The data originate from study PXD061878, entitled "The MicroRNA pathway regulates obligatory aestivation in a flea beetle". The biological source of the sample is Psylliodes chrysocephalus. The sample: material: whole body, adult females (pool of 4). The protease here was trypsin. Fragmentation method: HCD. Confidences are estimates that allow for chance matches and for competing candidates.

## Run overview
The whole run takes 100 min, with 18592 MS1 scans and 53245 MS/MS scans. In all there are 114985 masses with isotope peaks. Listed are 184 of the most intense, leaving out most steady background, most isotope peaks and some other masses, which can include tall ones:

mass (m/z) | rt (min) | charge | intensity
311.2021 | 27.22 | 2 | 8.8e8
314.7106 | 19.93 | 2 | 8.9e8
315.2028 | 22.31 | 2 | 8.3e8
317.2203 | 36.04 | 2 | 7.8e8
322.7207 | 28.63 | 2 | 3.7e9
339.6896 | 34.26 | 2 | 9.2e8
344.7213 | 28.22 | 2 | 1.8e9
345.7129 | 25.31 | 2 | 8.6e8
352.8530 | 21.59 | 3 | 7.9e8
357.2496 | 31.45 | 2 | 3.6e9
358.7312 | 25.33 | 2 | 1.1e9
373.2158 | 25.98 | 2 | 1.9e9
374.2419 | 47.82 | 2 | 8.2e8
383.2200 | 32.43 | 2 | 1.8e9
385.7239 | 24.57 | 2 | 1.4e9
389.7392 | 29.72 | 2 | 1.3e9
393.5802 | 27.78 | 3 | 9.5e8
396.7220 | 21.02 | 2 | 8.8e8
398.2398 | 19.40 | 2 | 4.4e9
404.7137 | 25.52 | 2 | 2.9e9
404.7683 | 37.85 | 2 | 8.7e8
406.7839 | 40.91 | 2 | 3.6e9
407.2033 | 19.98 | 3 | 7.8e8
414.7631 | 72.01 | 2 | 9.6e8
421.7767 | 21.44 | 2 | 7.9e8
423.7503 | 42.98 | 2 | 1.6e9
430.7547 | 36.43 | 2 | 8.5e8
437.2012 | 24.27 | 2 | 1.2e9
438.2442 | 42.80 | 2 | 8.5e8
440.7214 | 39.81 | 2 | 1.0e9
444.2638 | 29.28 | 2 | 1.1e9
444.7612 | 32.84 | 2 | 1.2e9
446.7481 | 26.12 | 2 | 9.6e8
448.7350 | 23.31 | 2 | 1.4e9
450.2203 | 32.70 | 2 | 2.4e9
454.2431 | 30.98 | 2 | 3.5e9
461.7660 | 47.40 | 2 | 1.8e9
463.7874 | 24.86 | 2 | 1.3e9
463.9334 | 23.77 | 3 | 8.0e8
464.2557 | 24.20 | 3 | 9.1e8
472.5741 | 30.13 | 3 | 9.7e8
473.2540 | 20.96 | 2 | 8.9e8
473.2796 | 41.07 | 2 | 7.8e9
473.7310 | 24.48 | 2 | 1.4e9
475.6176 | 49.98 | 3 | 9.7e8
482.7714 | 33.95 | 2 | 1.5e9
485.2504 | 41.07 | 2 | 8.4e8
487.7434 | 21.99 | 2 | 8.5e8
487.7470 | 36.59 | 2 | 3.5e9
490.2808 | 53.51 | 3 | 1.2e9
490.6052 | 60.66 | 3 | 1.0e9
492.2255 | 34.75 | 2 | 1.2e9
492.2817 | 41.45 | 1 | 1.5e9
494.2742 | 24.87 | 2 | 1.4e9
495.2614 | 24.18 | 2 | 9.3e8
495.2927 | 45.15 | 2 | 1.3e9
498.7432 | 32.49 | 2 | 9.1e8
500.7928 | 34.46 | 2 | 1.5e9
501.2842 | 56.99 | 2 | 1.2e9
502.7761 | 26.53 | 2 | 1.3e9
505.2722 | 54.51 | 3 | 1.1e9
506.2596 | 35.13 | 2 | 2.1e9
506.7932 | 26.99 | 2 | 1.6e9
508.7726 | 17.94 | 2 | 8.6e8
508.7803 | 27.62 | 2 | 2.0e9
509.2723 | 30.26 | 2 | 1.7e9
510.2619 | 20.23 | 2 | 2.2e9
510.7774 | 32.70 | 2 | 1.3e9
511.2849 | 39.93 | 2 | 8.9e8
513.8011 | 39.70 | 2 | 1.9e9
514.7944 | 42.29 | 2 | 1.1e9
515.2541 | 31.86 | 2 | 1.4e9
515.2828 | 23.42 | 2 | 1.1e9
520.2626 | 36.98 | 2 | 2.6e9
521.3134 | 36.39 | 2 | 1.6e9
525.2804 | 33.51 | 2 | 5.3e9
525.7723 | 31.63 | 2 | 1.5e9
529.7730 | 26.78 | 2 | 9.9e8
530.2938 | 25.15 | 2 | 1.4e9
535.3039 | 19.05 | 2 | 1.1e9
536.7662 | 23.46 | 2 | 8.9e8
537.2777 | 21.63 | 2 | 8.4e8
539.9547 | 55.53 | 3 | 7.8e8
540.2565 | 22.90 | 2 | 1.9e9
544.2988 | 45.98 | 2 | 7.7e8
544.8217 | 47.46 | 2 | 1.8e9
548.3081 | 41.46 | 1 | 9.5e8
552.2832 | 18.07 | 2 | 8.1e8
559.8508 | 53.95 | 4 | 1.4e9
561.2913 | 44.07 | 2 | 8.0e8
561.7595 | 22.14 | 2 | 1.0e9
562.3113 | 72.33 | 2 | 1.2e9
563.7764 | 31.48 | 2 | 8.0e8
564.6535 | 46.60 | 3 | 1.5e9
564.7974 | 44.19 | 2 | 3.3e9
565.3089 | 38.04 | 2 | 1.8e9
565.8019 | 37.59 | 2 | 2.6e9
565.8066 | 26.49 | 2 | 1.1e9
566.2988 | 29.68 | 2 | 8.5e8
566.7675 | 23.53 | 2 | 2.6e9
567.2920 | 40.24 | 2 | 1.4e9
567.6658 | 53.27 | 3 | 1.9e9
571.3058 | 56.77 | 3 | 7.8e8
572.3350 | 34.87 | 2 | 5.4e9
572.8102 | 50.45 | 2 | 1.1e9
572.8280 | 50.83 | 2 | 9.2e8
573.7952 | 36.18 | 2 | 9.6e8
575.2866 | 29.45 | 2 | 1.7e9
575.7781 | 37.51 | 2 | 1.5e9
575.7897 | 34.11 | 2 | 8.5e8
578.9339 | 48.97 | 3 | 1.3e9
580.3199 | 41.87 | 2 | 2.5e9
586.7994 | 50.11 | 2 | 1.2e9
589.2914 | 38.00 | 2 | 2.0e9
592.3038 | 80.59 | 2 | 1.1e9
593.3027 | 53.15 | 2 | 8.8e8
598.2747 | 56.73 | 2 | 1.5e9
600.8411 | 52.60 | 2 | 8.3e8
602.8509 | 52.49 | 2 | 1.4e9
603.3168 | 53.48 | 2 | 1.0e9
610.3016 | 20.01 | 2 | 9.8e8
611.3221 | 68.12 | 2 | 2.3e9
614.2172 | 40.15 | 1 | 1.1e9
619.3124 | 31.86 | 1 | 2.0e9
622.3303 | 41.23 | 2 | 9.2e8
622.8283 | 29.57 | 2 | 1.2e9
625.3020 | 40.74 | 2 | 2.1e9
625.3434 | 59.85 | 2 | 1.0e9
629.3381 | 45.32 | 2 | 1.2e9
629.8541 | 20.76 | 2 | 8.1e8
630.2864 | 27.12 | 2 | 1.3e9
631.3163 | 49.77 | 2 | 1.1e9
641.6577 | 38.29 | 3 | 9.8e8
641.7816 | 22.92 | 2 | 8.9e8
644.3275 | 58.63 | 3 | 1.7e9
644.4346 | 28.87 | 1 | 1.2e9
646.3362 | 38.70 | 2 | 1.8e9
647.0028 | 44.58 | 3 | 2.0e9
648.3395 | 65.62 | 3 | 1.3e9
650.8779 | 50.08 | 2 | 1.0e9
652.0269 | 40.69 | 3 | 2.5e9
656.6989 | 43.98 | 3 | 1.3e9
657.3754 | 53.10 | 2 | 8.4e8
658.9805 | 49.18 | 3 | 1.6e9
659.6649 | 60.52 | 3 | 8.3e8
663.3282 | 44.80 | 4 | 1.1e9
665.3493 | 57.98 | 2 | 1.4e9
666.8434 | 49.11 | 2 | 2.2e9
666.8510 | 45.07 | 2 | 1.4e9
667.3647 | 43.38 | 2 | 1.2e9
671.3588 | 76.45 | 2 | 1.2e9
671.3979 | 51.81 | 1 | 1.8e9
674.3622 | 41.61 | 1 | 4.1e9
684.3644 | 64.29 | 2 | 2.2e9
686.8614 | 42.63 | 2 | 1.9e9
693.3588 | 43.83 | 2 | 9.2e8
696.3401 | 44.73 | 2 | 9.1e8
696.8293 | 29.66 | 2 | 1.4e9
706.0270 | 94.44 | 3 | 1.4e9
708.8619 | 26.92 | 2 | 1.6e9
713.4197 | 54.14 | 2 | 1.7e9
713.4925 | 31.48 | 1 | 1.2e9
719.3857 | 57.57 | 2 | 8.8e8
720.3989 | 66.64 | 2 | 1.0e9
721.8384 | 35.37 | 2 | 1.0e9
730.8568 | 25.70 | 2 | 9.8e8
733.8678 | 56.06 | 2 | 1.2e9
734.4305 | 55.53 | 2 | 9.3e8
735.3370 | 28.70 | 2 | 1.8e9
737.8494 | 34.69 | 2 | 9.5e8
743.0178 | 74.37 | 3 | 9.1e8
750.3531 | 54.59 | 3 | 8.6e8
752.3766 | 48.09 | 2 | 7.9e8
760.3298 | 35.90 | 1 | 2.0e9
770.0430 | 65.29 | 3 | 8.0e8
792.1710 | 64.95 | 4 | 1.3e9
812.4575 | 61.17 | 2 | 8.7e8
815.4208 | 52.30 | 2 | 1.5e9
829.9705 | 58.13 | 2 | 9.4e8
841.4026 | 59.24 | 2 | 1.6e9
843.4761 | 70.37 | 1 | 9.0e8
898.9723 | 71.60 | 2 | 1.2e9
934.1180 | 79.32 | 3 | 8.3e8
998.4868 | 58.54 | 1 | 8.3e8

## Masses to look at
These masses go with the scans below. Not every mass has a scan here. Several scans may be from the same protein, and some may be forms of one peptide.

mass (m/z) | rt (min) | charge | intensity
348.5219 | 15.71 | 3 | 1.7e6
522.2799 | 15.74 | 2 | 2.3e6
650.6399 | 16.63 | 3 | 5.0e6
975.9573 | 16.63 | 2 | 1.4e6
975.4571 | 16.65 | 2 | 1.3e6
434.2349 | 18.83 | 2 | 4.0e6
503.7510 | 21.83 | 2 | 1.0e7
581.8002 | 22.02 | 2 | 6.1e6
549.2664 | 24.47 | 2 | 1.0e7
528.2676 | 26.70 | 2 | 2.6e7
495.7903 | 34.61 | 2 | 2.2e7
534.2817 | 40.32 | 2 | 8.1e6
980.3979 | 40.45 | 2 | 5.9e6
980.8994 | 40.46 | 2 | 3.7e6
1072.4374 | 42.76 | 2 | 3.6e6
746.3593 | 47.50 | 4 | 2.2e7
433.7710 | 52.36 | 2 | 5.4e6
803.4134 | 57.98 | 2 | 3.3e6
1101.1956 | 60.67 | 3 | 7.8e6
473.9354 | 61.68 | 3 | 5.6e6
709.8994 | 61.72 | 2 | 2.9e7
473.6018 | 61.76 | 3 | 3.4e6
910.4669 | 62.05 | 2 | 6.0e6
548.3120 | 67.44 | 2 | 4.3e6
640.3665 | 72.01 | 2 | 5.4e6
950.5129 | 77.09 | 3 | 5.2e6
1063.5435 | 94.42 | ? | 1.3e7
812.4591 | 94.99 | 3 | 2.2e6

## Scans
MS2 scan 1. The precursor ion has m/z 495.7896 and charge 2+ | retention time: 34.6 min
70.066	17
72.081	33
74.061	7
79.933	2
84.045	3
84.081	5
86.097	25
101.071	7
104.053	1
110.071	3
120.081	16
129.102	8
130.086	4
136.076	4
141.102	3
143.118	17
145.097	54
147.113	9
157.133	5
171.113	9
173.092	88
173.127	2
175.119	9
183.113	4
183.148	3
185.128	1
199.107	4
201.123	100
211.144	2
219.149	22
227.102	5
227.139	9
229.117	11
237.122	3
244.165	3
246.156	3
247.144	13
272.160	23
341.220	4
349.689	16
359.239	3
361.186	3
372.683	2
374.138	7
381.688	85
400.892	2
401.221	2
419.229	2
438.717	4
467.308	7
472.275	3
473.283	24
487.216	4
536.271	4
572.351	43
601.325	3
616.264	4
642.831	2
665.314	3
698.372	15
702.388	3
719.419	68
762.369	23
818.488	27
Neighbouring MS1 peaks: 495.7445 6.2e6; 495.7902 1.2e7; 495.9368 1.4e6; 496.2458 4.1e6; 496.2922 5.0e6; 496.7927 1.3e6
Explained peaks:
175.119 y1
246.156 y2
359.239 y3
473.283 y4
572.351 y5
719.419 y6
818.488 y7
173.092 b2
272.160 b3
419.229 b4
702.388 y6-NH3
401.221 b4-H2O
74.061 a1
145.097 a2
244.165 a3
143.118 AV-CO internal
157.133 IA-CO internal
171.113 AV internal
185.128 IA internal
219.149 VF-CO internal
247.144 VF internal
361.186 FVN internal
72.081 Imm-V
86.097 Imm-L/I
120.081 Imm-F
Candidate peptides:
#1 TAVFVNIAR, near certain, 99%

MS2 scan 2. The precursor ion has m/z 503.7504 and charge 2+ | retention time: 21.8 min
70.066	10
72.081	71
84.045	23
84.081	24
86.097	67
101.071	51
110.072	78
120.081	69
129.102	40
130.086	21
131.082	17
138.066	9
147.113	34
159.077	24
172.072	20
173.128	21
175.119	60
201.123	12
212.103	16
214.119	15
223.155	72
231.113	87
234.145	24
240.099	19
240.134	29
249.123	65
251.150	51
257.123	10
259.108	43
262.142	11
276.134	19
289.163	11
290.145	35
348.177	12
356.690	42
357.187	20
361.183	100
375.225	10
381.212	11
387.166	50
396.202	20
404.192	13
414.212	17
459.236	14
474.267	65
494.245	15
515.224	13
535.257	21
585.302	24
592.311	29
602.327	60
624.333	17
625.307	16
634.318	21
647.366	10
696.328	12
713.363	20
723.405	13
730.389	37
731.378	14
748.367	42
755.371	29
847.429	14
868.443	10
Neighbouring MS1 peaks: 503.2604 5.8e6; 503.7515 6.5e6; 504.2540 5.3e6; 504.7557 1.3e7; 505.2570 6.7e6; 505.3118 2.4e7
Explained peaks:
175.119 y1
290.145 y2
361.183 y3
474.267 y4
602.327 y5
730.389 y6
585.302 y5-NH3
713.363 y6-NH3
356.690 y6-H2O^2
357.187 y6-NH3^2
259.108 b2-H2O
387.166 b3-H2O
515.224 b4-H2O
249.123 a2
404.192 FQQ internal
84.045 Imm-E-H2O
86.097 Imm-L/I
101.071 Imm-Q
120.081 Imm-F
Candidate peptides:
#1 EFQQLADR, near certain, 99%

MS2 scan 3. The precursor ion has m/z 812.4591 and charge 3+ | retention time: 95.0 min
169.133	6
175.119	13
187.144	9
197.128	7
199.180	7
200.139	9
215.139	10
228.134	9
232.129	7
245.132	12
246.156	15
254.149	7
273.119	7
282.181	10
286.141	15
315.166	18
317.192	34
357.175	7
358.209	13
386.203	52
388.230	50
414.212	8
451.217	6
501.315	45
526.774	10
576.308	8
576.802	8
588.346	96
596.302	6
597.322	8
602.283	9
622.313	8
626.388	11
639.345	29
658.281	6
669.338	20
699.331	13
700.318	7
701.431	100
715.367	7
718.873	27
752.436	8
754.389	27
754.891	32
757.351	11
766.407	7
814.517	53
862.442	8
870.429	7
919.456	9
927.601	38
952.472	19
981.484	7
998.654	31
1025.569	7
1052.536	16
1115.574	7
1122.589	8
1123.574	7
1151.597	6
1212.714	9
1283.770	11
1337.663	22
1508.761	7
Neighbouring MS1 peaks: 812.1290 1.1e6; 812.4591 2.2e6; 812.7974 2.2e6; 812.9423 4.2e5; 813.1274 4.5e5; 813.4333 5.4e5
Explained peaks:
175.119 y1
246.156 y2
317.192 y3
388.230 y4
501.315 y5
588.346 y6
701.431 y7
814.517 y8
927.601 y9
1283.770 y13
315.166 b3
386.203 b4
639.345 b7
752.436 b8
1052.536 b11
1151.597 b12
1337.663 b14
622.313 b7-NH3
358.209 a4
200.139 LN-CO internal
228.134 LN internal
254.149 PGV internal
273.119 SNA internal
286.141 DAV internal
357.175 DAVA internal
596.302 PGVLND internal
Candidate peptides:
#1 LSNAPGVLNDAVADVALLLSLAAAR via the M+1 peak, near certain, 99%

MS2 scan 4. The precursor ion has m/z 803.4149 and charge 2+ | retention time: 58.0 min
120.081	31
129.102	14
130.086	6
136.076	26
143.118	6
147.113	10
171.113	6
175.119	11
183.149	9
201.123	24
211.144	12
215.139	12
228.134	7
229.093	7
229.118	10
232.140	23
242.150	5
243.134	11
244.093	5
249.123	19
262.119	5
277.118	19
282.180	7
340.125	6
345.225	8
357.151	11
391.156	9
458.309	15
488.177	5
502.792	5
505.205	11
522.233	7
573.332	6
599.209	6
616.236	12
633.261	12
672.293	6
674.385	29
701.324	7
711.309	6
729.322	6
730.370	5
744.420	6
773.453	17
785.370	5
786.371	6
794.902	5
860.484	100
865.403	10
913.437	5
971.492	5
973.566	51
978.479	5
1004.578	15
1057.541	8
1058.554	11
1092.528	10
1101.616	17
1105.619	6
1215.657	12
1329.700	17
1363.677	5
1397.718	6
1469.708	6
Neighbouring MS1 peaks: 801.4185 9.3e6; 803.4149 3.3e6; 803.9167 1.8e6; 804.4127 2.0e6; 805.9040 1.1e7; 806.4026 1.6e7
Explained peaks:
175.119 y1
232.140 y2
345.225 y3
458.309 y4
573.332 y5
674.385 y6
773.453 y7
860.484 y8
973.566 y9
1101.616 y10
1215.657 y11
1329.700 y12
277.118 b2
391.156 b3
505.205 b4
633.261 b5
488.177 b4-NH3
616.236 b5-NH3
729.322 b6-NH3
249.123 a2
794.902 parent-NH3^2
143.118 IG-CO internal
171.113 IG internal
201.123 IS internal
229.093 NN internal
229.118 DL internal
242.150 QI internal
244.093 EN internal
357.151 NNQ internal
120.081 Imm-F
Candidate peptides:
#1 FENNQISVTDLIGR, near certain, 99%

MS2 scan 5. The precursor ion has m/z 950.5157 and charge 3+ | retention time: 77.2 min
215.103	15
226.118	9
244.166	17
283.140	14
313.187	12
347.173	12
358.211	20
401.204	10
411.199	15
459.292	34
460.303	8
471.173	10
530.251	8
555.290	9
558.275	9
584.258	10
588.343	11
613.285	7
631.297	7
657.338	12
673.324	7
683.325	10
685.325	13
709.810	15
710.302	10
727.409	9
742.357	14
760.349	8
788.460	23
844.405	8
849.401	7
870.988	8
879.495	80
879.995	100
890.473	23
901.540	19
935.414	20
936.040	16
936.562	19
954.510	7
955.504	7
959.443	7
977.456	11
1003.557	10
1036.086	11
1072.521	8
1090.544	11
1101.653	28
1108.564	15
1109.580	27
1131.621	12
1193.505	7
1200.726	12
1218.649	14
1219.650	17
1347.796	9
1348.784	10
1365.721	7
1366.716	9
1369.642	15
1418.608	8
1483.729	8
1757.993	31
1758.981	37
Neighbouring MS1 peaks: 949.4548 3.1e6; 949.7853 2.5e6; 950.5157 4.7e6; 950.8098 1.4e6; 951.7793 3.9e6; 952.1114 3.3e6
Explained peaks:
459.292 y4
588.343 y5
788.460 y7
901.540 y8
1101.653 y10
1200.726 y11
1347.796 y12
1757.993 y16
879.495 y16^2
936.040 y17^2
401.204 b4
530.251 b5
631.297 b6
849.401 b8
977.456 b9
1090.544 b10
870.988 y16-NH3^2
613.285 b6-H2O
760.349 b7-H2O
959.443 b9-H2O
1072.521 b10-H2O
1483.729 b14-NH3
283.140 PGQ internal
313.187 AQI internal
347.173 FAQ internal
411.199 PGQQ internal
657.338 PGQQFV internal
879.995 y16^2 13C
Candidate peptides:
#1 TALDETFAQIPGQQFVSIISIEPSKK via the M+2 peak, near certain, 98%

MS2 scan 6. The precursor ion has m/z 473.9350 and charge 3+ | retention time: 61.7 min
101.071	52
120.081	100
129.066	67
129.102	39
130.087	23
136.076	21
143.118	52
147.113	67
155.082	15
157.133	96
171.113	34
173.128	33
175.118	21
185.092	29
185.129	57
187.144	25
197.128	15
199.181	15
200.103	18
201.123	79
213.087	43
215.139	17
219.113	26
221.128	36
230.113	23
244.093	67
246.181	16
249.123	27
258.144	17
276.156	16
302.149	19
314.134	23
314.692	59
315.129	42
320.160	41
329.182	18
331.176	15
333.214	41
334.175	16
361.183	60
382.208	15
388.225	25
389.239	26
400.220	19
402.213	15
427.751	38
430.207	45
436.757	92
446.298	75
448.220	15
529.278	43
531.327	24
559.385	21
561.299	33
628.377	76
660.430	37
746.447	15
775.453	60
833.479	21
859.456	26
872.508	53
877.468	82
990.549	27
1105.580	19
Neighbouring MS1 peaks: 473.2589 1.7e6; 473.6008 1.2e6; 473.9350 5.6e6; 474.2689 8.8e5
Explained peaks:
147.113 y1
246.181 y2
333.214 y3
446.298 y4
559.385 y5
660.430 y6
775.453 y7
872.508 y8
436.757 y8^2
129.066 b2
230.113 b3
448.220 b5
129.102 y1-H2O
130.087 y1-NH3
215.139 y4-NH3^2
427.751 y8-H2O^2
430.207 b5-H2O
529.278 b6-H2O
101.071 a2
302.149 ATF-H2O internal
314.134 PDT internal
320.160 ATF internal
120.081 Imm-F
Candidate peptides:
#1 GATFAVPDTILSVK via the M+1 peak, near certain, 99%

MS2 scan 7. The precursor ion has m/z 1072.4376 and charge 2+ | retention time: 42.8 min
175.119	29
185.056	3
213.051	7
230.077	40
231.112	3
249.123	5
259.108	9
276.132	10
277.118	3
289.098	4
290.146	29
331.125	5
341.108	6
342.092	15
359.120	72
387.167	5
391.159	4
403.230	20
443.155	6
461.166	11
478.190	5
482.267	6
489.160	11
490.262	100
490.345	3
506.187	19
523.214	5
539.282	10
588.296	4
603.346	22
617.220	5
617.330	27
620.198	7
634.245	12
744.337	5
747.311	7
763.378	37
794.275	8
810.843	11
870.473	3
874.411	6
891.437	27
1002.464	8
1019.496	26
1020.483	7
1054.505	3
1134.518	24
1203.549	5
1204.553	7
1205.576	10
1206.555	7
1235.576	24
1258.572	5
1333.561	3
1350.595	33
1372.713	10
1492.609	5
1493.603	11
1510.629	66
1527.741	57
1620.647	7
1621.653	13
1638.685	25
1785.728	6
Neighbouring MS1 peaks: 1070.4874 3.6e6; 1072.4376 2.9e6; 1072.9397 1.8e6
Explained peaks:
175.119 y1
290.146 y2
403.230 y3
490.262 y4
603.346 y5
763.378 y6
891.437 y7
1019.496 y8
1134.518 y9
1235.576 y10
1350.595 y11
1510.629 y12
1638.685 y13
230.077 b2
359.120 b3
506.187 b4
634.245 b5
794.275 b6
874.411 y7-NH3
1002.464 y8-NH3
1333.561 y11-NH3
1492.609 y12-H2O
1493.603 y12-NH3
747.311 y12-NH3^2
1621.653 y13-NH3
810.843 y13-H2O^2
213.051 b2-NH3
341.108 b3-H2O
342.092 b3-NH3
489.160 b4-NH3
617.220 b5-NH3
331.125 a3
478.190 a4
249.123 EF-CO internal
259.108 EF-H2O internal
276.132 FQ internal
277.118 EF internal
289.098 QC[Carbamidomethyl] internal
391.159 NEF internal
Candidate peptides:
#1 DNEFQC[Carbamidomethyl]DTDQQC[Carbamidomethyl]ISLDR, near certain, 99%

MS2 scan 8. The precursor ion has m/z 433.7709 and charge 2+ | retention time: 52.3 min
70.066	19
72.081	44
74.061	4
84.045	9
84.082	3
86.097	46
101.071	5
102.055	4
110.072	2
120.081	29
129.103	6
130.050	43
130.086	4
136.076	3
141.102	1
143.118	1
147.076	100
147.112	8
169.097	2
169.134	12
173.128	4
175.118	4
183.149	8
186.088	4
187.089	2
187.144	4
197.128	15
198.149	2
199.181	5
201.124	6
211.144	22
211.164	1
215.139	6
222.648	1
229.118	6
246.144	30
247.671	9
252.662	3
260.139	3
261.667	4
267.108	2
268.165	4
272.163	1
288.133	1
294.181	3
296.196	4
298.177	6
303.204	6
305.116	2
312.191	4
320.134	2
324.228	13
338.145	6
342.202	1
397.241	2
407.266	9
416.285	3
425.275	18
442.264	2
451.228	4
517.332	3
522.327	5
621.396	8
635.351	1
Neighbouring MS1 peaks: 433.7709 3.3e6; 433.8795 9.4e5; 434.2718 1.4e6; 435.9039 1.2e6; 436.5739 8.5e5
Explained peaks:
147.076 y1
246.144 y2
442.264 y4
211.144 b2
324.228 b3
425.275 b4
522.327 b5
621.396 b6
130.050 y1-NH3
229.118 y2-NH3
407.266 b4-H2O
183.149 a2
169.134 PV-CO internal
187.144 IT-CO internal
197.128 PV internal
215.139 IT internal
294.181 ITP-H2O internal
296.196 PVV internal
298.177 TPV internal
312.191 ITP internal
397.241 TPVV internal
70.066 Imm-P
72.081 Imm-V
74.061 Imm-T
84.045 Imm-Q-NH3
86.097 Imm-L/I
101.071 Imm-Q
Candidate peptides:
#1 PLITPVVQ, near certain, 98%

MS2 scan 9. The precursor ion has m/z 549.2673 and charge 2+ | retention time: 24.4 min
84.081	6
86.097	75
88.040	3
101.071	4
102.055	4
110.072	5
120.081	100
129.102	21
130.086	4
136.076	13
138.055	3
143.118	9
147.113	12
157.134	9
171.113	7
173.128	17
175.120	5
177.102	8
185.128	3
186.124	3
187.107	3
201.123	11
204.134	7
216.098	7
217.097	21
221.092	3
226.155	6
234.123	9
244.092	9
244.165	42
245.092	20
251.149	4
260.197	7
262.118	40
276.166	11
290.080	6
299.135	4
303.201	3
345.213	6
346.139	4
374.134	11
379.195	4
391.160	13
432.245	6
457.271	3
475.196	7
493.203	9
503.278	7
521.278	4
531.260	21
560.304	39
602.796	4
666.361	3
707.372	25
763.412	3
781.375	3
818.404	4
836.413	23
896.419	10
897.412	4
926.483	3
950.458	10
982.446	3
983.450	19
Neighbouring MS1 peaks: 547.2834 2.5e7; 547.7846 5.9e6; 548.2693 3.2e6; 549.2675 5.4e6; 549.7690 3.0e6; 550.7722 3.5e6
Explained peaks:
147.113 y1
244.165 y2
345.213 y3
432.245 y4
503.278 y5
560.304 y6
707.372 y7
836.413 y8
950.458 y9
262.118 b2
391.160 b3
129.102 y1-H2O
130.086 y1-NH3
226.155 y2-H2O
818.404 y8-H2O
245.092 b2-NH3
374.134 b3-NH3
234.123 a2
216.098 GAS internal
244.092 NE internal
84.081 Imm-K-NH3
102.055 Imm-E
120.081 Imm-F
Candidate peptides:
#1 FNEFGASTPK, near certain, 99%

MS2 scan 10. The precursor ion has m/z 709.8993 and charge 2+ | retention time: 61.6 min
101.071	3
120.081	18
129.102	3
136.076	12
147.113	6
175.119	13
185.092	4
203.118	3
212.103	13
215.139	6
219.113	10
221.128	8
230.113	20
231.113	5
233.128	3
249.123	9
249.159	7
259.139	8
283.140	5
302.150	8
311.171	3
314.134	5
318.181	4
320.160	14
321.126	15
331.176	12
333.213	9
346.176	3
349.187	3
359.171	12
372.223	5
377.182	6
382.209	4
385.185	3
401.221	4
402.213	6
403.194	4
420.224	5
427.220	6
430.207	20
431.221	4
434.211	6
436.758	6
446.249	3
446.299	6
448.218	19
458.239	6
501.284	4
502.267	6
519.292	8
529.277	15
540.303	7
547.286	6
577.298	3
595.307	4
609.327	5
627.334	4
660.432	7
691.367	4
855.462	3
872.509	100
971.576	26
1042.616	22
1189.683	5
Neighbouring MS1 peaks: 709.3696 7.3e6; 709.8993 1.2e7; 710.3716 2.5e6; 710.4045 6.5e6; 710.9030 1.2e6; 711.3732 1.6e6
Explained peaks:
147.113 y1
333.213 y3
446.299 y4
660.432 y6
872.509 y8
436.758 y8^2
971.576 y9
1042.616 y10
1189.683 y11
230.113 b3
377.182 b4
448.218 b5
547.286 b6
129.102 y1-H2O
212.103 b3-H2O
359.171 b4-H2O
430.207 b5-H2O
529.277 b6-H2O
101.071 a2
349.187 a4
420.224 a5
519.292 a6
215.139 TI internal
219.113 FA internal
221.128 TF-CO internal
231.113 TF-H2O internal
249.123 TF internal
302.150 ATF-H2O internal
314.134 PDT internal
318.181 FAV internal
320.160 ATF internal
427.220 PDTI internal
540.303 PDTIL internal
627.334 PDTILS internal
120.081 Imm-F
Candidate peptides:
#1 GATFAVPDTILSVK, near certain, 99%

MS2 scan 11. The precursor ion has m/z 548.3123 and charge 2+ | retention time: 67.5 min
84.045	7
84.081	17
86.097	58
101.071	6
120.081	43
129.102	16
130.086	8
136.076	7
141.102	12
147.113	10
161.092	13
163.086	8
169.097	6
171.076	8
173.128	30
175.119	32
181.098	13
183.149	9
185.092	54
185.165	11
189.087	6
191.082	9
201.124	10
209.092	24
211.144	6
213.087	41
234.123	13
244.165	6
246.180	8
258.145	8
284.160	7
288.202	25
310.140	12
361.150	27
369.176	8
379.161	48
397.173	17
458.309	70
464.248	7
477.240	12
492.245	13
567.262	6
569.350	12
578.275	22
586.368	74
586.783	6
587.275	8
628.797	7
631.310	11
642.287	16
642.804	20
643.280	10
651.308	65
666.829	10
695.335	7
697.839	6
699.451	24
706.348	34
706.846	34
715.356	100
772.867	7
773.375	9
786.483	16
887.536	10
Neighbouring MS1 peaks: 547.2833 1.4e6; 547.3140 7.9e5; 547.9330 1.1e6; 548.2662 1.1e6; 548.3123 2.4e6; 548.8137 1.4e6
Explained peaks:
175.119 y1
288.202 y2
458.309 y4
586.368 y5
699.451 y6
786.483 y7
887.536 y8
209.092 b2
310.140 b3
397.173 b4
695.335 b7
191.082 b2-H2O
379.161 b4-H2O
492.245 b5-H2O
84.045 a1
181.098 a2
369.176 a4
86.097 Imm-L/I
101.071 Imm-Q
Candidate peptides:
#1 [Gln->pyro-Glu]-QPTSLQGLLR, near certain, 99%

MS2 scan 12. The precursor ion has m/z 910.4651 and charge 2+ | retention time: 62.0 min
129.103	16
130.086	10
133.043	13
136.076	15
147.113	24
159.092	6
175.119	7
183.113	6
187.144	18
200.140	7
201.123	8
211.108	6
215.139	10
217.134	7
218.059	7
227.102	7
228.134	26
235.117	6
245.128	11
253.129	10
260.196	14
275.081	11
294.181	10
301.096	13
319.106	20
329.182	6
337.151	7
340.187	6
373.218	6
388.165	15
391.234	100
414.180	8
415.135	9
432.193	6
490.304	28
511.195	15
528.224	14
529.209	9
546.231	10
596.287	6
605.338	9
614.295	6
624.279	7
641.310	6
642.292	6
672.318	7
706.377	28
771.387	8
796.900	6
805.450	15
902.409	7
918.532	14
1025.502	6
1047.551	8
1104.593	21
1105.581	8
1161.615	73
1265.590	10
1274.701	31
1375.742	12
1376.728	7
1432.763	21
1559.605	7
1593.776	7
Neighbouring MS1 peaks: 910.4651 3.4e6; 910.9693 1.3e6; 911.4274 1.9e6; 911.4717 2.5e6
Explained peaks:
147.113 y1
294.181 y2
391.234 y3
490.304 y4
706.377 y6
805.450 y7
918.532 y8
1104.593 y10
1161.615 y11
1274.701 y12
1375.742 y13
1432.763 y14
796.900 y15^2
228.134 b2
388.165 b3
546.231 b5
902.409 b9
129.103 y1-H2O
130.086 y1-NH3
211.108 b2-NH3
528.224 b5-H2O
529.209 b5-NH3
641.310 b6-H2O
642.292 b6-NH3
200.140 a2
183.113 VT-H2O internal
187.144 TL-CO internal
201.123 VT internal
215.139 TL internal
217.134 PF-CO internal
218.059 C[Carbamidomethyl]G internal
245.128 PF internal
275.081 NC[Carbamidomethyl] internal
301.096 C[Carbamidomethyl]GT-H2O internal
319.106 C[Carbamidomethyl]GT internal
329.182 GTLG internal
432.193 C[Carbamidomethyl]GTL internal
133.043 Imm-C(cam)
Candidate peptides:
#1 LNC[Carbamidomethyl]GTLGGELVTDVPFK, near certain, 99%

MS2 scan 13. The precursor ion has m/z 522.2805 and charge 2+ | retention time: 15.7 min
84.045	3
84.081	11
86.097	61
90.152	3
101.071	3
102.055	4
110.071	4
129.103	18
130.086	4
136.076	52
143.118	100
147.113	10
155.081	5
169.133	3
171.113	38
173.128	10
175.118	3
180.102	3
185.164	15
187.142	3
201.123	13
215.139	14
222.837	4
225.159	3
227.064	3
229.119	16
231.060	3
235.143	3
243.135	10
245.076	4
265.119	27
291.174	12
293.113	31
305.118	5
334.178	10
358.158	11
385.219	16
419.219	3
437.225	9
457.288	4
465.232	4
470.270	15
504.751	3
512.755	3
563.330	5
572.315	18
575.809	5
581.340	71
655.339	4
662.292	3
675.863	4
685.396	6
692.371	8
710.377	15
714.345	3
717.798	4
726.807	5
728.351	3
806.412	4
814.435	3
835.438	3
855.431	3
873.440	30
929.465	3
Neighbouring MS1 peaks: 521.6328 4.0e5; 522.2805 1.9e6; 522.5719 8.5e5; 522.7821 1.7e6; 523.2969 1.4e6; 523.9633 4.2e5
Explained peaks:
147.113 y1
385.219 y3
581.340 y5
291.174 y5^2
710.377 y6
873.440 y7
437.225 y7^2
171.113 b2
334.178 b3
129.103 y1-H2O
130.086 y1-NH3
563.330 y5-H2O
692.371 y6-H2O
855.431 y7-H2O
143.118 a2
265.119 YE-CO internal
293.113 YE internal
84.045 Imm-E-H2O
84.081 Imm-K-NH3
102.055 Imm-E
110.071 Imm-H
136.076 Imm-Y
Candidate peptides:
#1 AVYEPVHTK, near certain, 98%

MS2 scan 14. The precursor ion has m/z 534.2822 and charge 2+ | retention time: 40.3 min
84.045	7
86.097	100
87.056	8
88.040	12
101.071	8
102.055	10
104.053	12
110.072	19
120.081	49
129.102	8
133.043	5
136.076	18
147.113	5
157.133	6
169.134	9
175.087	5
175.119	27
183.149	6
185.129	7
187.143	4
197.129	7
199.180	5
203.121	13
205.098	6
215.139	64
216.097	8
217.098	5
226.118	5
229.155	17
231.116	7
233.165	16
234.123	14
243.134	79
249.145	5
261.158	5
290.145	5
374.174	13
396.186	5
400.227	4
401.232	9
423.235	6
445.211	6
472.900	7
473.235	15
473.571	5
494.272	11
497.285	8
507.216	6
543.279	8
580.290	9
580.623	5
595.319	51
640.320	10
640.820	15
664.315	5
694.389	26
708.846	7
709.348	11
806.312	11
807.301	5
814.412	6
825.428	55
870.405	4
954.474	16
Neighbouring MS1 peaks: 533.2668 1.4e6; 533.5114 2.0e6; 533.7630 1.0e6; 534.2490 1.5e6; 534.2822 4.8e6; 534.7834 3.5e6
Explained peaks:
175.119 y1
423.235 y3
494.272 y4
595.319 y5
694.389 y6
825.428 y7
954.474 y8
243.134 b2
374.174 b3
215.139 a2
203.121 MV-CO internal
231.116 MV internal
84.045 Imm-E-H2O
86.097 Imm-L/I
102.055 Imm-E
104.053 Imm-M
120.081 Imm-F
Candidate peptides:
#1 IEMVTAFTR, near certain, 99%

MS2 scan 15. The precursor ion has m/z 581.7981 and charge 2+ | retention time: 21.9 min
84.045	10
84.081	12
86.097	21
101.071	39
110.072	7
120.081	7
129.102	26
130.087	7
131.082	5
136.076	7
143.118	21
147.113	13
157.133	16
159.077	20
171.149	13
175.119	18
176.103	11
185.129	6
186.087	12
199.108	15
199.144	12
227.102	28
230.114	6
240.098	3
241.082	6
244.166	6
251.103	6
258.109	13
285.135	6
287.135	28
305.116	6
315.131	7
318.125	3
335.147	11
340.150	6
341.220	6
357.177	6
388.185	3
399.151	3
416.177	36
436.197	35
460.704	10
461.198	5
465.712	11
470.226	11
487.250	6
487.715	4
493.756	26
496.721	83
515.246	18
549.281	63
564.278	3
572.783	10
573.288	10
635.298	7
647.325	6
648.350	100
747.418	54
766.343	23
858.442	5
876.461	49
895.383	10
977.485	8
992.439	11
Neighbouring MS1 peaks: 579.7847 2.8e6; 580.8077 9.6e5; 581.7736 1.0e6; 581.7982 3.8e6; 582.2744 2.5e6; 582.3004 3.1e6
Explained peaks:
175.119 y1
335.147 y2
436.197 y3
549.281 y4
648.350 y5
747.418 y6
876.461 y7
159.077 b2
287.135 b3
416.177 b4
515.246 b5
318.125 y2-NH3
858.442 y7-H2O
493.756 y8-H2O^2
399.151 b4-NH3
131.082 a2
388.185 a4
487.250 a5
573.288 parent-NH3^2
171.149 VV-CO internal
186.087 GQ internal
199.144 VV internal
230.114 QE-CO internal
240.098 QE-H2O internal
258.109 QE internal
315.131 GQE internal
357.177 QEV internal
84.045 Imm-E-H2O
86.097 Imm-L/I
101.071 Imm-Q
Candidate peptides:
#1 TGQEVVLTC[Carbamidomethyl]R, near certain, 99%

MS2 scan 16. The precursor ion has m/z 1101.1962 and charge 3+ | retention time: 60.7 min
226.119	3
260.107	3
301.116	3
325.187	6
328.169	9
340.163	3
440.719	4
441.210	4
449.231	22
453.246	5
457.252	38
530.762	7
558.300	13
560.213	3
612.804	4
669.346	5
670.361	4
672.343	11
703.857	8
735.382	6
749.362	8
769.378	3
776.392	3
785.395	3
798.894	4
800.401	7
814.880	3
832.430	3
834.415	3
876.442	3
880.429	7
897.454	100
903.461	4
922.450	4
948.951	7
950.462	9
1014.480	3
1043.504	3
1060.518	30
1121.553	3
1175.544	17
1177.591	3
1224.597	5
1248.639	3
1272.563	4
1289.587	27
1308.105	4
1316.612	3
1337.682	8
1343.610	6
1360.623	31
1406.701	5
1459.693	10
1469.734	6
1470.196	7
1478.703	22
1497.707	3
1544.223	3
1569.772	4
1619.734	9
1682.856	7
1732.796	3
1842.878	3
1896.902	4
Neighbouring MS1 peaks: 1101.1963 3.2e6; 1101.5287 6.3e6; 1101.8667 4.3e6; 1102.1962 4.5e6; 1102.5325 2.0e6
Explained peaks:
457.252 y4
558.300 y5
672.343 y6
800.401 y7
897.454 y8
449.231 y8^2
1060.518 y9
530.762 y9^2
1175.544 y10
1289.587 y11
1360.623 y12
1459.693 y13
1619.734 y14
1732.796 y15
1316.612 y23^2
1478.703 y26^2
1544.223 y27^2
670.361 b6
1248.639 b11
1406.701 b13
703.857 b13^2
1569.772 b14
785.395 b14^2
1682.856 b15
1842.878 b16
880.429 y8-NH3
440.719 y8-NH3^2
1272.563 y11-NH3
1343.610 y12-NH3
1308.105 y23-NH3^2
1470.196 y26-NH3^2
328.169 b3-H2O
776.392 b14-H2O^2
226.119 PQ internal
260.107 C[Carbamidomethyl]V internal
301.116 AND internal
325.187 PNI internal
340.163 PQN internal
441.210 PQNT internal
453.246 PNIQ internal
Candidate peptides:
#1 LTMPNIQLEHAGTYLC[Carbamidomethyl]VANDYPQNTPNAR, near certain, 99%

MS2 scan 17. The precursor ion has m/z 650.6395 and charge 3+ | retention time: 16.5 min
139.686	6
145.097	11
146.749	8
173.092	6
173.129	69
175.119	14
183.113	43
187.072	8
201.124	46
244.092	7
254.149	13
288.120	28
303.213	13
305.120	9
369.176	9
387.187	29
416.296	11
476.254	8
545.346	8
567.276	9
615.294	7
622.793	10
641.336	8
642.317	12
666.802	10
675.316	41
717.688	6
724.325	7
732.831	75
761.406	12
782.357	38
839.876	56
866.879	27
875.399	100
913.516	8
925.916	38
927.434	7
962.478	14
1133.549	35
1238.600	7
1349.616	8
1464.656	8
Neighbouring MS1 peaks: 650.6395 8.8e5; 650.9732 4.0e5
Explained peaks:
175.119 y1
303.213 y2
416.296 y3
545.346 y4
761.406 y6
962.478 y8
1133.549 y10
567.276 y10^2
1349.616 y12
675.316 y12^2
1464.656 y13
732.831 y13^2
782.357 y14^2
839.876 y15^2
875.399 y16^2
925.916 y17^2
201.124 b2
387.187 b4
622.793 y11-H2O^2
666.802 y12-NH3^2
724.325 y13-NH3^2
866.879 y16-NH3^2
183.113 b2-H2O
254.149 b3-H2O
369.176 b4-H2O
173.129 a2
145.097 TA-CO internal
173.092 TA internal
187.072 AD internal
288.120 TAD internal
Candidate peptides:
#1 VTADVDSEGNSNSEEIKR, near certain, 99%

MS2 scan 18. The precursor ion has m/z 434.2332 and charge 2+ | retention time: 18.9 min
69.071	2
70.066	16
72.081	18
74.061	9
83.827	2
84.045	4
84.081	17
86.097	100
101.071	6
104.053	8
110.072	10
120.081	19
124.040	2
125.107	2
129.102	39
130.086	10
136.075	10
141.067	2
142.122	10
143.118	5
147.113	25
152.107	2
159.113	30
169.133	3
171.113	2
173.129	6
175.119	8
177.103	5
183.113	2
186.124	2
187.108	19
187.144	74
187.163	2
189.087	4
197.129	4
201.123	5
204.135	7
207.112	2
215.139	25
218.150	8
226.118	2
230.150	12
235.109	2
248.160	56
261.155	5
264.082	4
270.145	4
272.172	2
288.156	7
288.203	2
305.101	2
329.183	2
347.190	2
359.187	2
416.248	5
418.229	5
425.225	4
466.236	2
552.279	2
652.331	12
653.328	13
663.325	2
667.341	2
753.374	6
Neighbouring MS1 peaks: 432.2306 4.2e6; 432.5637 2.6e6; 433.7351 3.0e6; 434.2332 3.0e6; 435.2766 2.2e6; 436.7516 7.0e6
Explained peaks:
147.113 y1
261.155 y2
552.279 y5
653.328 y6
215.139 b2
129.102 y1-H2O
130.086 y1-NH3
197.129 b2-H2O
74.061 a1
187.144 a2
425.225 parent-H2O^2
189.087 TS internal
84.081 Imm-K-NH3
86.097 Imm-L/I
120.081 Imm-F
Candidate peptides:
#1 TLTSGFNK, toss-up, 50%
#2 none of these, toss-up, 50%

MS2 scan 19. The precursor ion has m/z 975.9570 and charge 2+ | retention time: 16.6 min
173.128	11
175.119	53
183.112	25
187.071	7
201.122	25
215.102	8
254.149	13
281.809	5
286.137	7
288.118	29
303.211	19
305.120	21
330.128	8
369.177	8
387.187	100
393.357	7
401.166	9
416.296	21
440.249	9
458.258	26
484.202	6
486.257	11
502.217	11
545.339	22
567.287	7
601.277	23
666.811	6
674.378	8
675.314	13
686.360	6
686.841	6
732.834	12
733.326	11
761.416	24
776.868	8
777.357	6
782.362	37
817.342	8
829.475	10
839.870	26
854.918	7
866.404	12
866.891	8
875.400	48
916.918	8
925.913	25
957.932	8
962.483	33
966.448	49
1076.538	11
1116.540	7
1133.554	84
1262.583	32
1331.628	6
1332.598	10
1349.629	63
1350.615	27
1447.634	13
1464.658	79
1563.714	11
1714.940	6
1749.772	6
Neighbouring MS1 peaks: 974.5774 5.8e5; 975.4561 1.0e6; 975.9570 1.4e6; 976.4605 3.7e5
Explained peaks:
175.119 y1
303.211 y2
416.296 y3
545.339 y4
674.378 y5
761.416 y6
962.483 y8
1076.538 y9
1133.554 y10
567.287 y10^2
1262.583 y11
1349.629 y12
675.314 y12^2
1464.658 y13
732.834 y13^2
1563.714 y14
782.362 y14^2
839.870 y15^2
1749.772 y16
875.400 y16^2
925.913 y17^2
201.122 b2
387.187 b4
486.257 b5
601.277 b6
817.342 b8
1116.540 y10-NH3
1331.628 y12-H2O
1332.598 y12-NH3
666.811 y12-NH3^2
1447.634 y13-NH3
866.404 y16-H2O^2
866.891 y16-NH3^2
916.918 y17-H2O^2
183.112 b2-H2O
254.149 b3-H2O
369.177 b4-H2O
173.128 a2
458.258 a5
966.448 parent-H2O^2
187.071 AD internal
215.102 DV internal
286.137 ADV internal
288.118 TAD internal
330.128 DVD internal
401.166 ADVD internal
Candidate peptides:
#1 VTADVDSEGNSNSEEIKR via the M+1 peak, near certain, 99%

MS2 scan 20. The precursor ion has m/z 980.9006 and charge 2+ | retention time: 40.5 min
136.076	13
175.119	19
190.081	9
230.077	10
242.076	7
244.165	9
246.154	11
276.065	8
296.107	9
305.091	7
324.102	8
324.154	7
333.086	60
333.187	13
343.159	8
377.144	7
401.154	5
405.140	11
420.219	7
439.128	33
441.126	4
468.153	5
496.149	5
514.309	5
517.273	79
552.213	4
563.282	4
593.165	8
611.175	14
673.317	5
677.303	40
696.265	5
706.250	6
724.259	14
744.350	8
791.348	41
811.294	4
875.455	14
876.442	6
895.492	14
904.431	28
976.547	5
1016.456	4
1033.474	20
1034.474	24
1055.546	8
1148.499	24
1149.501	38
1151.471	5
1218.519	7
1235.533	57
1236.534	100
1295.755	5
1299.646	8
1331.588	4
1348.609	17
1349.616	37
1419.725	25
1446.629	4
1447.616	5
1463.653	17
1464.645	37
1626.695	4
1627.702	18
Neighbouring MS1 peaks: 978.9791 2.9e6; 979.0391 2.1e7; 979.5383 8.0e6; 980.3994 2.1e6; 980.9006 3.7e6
Explained peaks:
175.119 y1
246.154 y2
333.187 y3
420.219 y4
517.273 y5
677.303 y6
791.348 y7
904.431 y8
1033.474 y9
1148.499 y10
1235.533 y11
1348.609 y12
1463.653 y13
1626.695 y14
333.086 b3
496.149 b4
611.175 b5
724.259 b6
811.294 b7
1016.456 y9-NH3
1331.588 y12-NH3
1446.629 y13-NH3
593.165 b5-H2O
706.250 b6-H2O
305.091 a3
468.153 a4
696.265 a6
276.065 DC[Carbamidomethyl] internal
296.107 C[Carbamidomethyl]Y-CO internal
324.102 C[Carbamidomethyl]Y internal
343.159 PSSA internal
439.128 DC[Carbamidomethyl]Y internal
552.213 C[Carbamidomethyl]YDL internal
136.076 Imm-Y
1034.474 y9 13C
1149.501 y10 13C
1236.534 y11 13C
1349.616 y12 13C
1464.645 y13 13C
1627.702 y14 13C
Candidate peptides:
#1 GDC[Carbamidomethyl]YDLSDELNC[Carbamidomethyl]PSSAR via the M+2 peak, near certain, 99%

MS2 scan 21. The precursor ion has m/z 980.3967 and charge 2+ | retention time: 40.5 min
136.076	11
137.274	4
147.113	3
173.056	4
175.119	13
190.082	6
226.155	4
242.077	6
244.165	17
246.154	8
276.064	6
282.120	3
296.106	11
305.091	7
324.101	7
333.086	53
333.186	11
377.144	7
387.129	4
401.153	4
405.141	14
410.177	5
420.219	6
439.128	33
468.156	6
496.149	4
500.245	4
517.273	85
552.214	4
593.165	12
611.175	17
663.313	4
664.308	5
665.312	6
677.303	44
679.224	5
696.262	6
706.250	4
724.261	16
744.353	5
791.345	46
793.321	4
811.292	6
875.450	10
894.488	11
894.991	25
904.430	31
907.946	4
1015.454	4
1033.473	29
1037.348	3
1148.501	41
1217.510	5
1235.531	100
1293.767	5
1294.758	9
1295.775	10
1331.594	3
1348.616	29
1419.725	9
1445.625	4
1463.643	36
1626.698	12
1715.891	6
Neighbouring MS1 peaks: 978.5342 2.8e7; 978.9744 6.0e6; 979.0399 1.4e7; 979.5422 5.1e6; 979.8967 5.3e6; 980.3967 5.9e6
Explained peaks:
175.119 y1
246.154 y2
333.186 y3
420.219 y4
517.273 y5
677.303 y6
791.345 y7
904.430 y8
1033.473 y9
1148.501 y10
1235.531 y11
1348.616 y12
1463.643 y13
1626.698 y14
173.056 b2
333.086 b3
496.149 b4
611.175 b5
724.261 b6
811.292 b7
500.245 y5-NH3
1015.454 y9-H2O
1217.510 y11-H2O
1331.594 y12-NH3
1445.625 y13-H2O
593.165 b5-H2O
706.250 b6-H2O
1037.348 b9-H2O
305.091 a3
468.156 a4
696.262 a6
276.064 DC[Carbamidomethyl] internal
296.106 C[Carbamidomethyl]Y-CO internal
324.101 C[Carbamidomethyl]Y internal
439.128 DC[Carbamidomethyl]Y internal
552.214 C[Carbamidomethyl]YDL internal
136.076 Imm-Y
Candidate peptides:
#1 GDC[Carbamidomethyl]YDLSDELNC[Carbamidomethyl]PSSAR via the M+1 peak, near certain, 99%

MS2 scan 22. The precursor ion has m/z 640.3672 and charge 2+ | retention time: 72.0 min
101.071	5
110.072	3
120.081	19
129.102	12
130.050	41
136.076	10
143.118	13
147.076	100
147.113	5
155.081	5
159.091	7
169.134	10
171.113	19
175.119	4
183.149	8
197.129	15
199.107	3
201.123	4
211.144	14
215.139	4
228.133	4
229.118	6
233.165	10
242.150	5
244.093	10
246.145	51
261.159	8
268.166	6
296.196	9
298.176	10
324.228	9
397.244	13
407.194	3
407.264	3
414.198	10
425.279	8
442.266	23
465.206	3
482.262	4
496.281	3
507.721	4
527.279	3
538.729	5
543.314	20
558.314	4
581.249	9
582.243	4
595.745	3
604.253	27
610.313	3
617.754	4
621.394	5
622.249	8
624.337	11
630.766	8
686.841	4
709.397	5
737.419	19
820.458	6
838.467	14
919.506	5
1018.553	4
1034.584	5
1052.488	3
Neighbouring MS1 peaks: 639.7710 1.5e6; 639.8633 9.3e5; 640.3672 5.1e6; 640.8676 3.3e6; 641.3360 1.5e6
Against scan 8, the neutral mass is about 413.19 Da heavier. The peaks in common include scan 8's y1, y2 and y4. Moved by the same mass: scan 8's b2 to 624.337 (b7 here), b3 to 737.419 (b8 here), b4 to 838.467 (b9 here), b6 to 1034.584 (b11 here).
Explained peaks:
147.076 y1
246.145 y2
442.266 y4
543.314 y5
171.113 b2
242.150 b3
414.198 b5
624.337 b7
737.419 b8
838.467 b9
1034.584 b11
130.050 y1-NH3
228.133 y2-H2O
229.118 y2-NH3
820.458 b9-H2O
143.118 a2
169.134 PV-CO internal
183.149 PL-CO internal
197.129 PV internal
199.107 TP internal
211.144 PL internal
215.139 IT internal
244.093 AGD internal
296.196 PVV internal
298.176 TPV internal
324.228 PLI internal
397.244 TPVV internal
425.279 PLIT internal
621.394 PLITPV internal
101.071 Imm-Q
Candidate peptides:
#1 GLAGDPLITPVVQ, near certain, 99%

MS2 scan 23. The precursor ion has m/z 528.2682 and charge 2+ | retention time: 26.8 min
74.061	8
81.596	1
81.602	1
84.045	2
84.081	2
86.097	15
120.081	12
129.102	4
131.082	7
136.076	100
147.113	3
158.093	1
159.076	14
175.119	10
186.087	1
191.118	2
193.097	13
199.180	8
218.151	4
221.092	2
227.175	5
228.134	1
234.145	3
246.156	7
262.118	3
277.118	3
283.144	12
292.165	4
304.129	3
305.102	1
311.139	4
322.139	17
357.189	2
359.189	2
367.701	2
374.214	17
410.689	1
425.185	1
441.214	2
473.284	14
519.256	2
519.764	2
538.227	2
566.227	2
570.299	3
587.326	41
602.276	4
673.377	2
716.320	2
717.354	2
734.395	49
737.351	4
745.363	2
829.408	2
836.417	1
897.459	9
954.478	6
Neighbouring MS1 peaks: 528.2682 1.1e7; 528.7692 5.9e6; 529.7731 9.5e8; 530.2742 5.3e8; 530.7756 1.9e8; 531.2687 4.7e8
Explained peaks:
175.119 y1
246.156 y2
374.214 y3
473.284 y4
587.326 y5
734.395 y6
367.701 y6^2
897.459 y7
954.478 y8
159.076 b2
322.139 b3
158.093 y1-NH3
357.189 y3-NH3
570.299 y5-NH3
359.189 y6-NH3^2
304.129 b3-H2O
566.227 b5-NH3
74.061 a1
131.082 a2
193.097 GY-CO internal
221.092 GY internal
228.134 VQ internal
262.118 FN internal
283.144 YF-CO internal
311.139 YF internal
425.185 YFN internal
84.045 Imm-Q-NH3
120.081 Imm-F
136.076 Imm-Y
Candidate peptides:
#1 TGYFNVQAR, near certain, 99%

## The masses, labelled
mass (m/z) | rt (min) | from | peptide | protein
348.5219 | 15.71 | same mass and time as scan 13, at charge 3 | AVYEPVHTK | Basement membrane-specific heparan sulfate proteoglycan core protein (A0A9P0D2X8)
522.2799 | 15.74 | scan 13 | AVYEPVHTK | Basement membrane-specific heparan sulfate proteoglycan core protein (A0A9P0D2X8)
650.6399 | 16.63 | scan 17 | VTADVDSEGNSNSEEIKR | Basement membrane-specific heparan sulfate proteoglycan core protein (A0A9P0D2X8)
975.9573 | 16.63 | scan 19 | VTADVDSEGNSNSEEIKR via the M+1 peak | Basement membrane-specific heparan sulfate proteoglycan core protein (A0A9P0D2X8)
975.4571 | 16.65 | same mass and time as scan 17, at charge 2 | VTADVDSEGNSNSEEIKR | Basement membrane-specific heparan sulfate proteoglycan core protein (A0A9P0D2X8)
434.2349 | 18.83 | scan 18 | TLTSGFNK (uncertain) | Activator of Hsp90 ATPase AHSA1-like N-terminal domain-containing protein (A0A9P0D0A2), if the peptide is right
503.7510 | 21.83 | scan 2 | EFQQLADR | Basement membrane-specific heparan sulfate proteoglycan core protein (A0A9P0D2X8)
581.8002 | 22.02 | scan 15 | TGQEVVLTC[Carbamidomethyl]R | Basement membrane-specific heparan sulfate proteoglycan core protein (A0A9P0D2X8)
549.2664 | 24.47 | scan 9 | FNEFGASTPK | Basement membrane-specific heparan sulfate proteoglycan core protein (A0A9P0D2X8)
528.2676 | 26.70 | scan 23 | TGYFNVQAR | Basement membrane-specific heparan sulfate proteoglycan core protein (A0A9P0D2X8)
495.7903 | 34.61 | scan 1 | TAVFVNIAR | Glyoxylate reductase/hydroxypyruvate reductase (A0A9P0CG54)
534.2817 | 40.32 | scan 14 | IEMVTAFTR | Activator of Hsp90 ATPase AHSA1-like N-terminal domain-containing protein (A0A9P0D0A2)
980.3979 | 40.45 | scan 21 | GDC[Carbamidomethyl]YDLSDELNC[Carbamidomethyl]PSSAR via the M+1 peak | Basement membrane-specific heparan sulfate proteoglycan core protein (A0A9P0D2X8)
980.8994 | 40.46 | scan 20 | GDC[Carbamidomethyl]YDLSDELNC[Carbamidomethyl]PSSAR via the M+2 peak | Basement membrane-specific heparan sulfate proteoglycan core protein (A0A9P0D2X8)
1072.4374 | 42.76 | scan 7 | DNEFQC[Carbamidomethyl]DTDQQC[Carbamidomethyl]ISLDR | Basement membrane-specific heparan sulfate proteoglycan core protein (A0A9P0D2X8)
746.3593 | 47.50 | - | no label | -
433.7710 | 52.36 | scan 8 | PLITPVVQ | Glyoxylate reductase/hydroxypyruvate reductase (A0A9P0CG54)
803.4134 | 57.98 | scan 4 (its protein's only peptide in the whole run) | FENNQISVTDLIGR | superoxide dismutase (A0A9P0GI50) (rests on one peptide)
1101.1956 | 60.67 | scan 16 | LTMPNIQLEHAGTYLC[Carbamidomethyl]VANDYPQNTPNAR | Basement membrane-specific heparan sulfate proteoglycan core protein (A0A9P0D2X8)
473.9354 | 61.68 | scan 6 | GATFAVPDTILSVK via the M+1 peak | Basement membrane-specific heparan sulfate proteoglycan core protein (A0A9P0D2X8)
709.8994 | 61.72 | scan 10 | GATFAVPDTILSVK | Basement membrane-specific heparan sulfate proteoglycan core protein (A0A9P0D2X8)
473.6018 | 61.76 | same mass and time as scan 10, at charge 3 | GATFAVPDTILSVK | Basement membrane-specific heparan sulfate proteoglycan core protein (A0A9P0D2X8)
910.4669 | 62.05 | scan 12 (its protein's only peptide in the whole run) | LNC[Carbamidomethyl]GTLGGELVTDVPFK | Phosrestin-1 (A0A9P0CH19) (rests on one peptide)
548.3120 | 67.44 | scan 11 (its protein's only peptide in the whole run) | [Gln->pyro-Glu]-QPTSLQGLLR | Nucleotide exchange factor Fes1 domain-containing protein (A0A9P0G7A6) (rests on one peptide)
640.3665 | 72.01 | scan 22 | GLAGDPLITPVVQ | Glyoxylate reductase/hydroxypyruvate reductase (A0A9P0CG54)
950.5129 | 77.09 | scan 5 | TALDETFAQIPGQQFVSIISIEPSKK via the M+2 peak | Basement membrane-specific heparan sulfate proteoglycan core protein (A0A9P0D2X8)
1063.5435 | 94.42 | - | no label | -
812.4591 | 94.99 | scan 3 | LSNAPGVLNDAVADVALLLSLAAAR via the M+1 peak | Glyoxylate reductase/hydroxypyruvate reductase (A0A9P0CG54)

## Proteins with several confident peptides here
- Scans 1, 3, 8 and 22: 4 peptides of Glyoxylate reductase/hydroxypyruvate reductase (PSYICH_LOCUS36, A0A9P0CG54). These scans cover residues 94-118, 230-238 and 309-321 of its 321 residues.
- Scans 2, 5, 6, 7, 9, 10, 13, 15, 16, 17, 19, 20, 21 and 23: 11 peptides of Basement membrane-specific heparan sulfate proteoglycan core protein (PSYICH_LOCUS13547, A0A9P0D2X8). These scans cover residues 303-310, 313-338, 346-372, 388-397, 930-946, 1083-1099, 1119-1128, 1158-1186, 1406-1419 and 1426-1434 of its 4245 residues.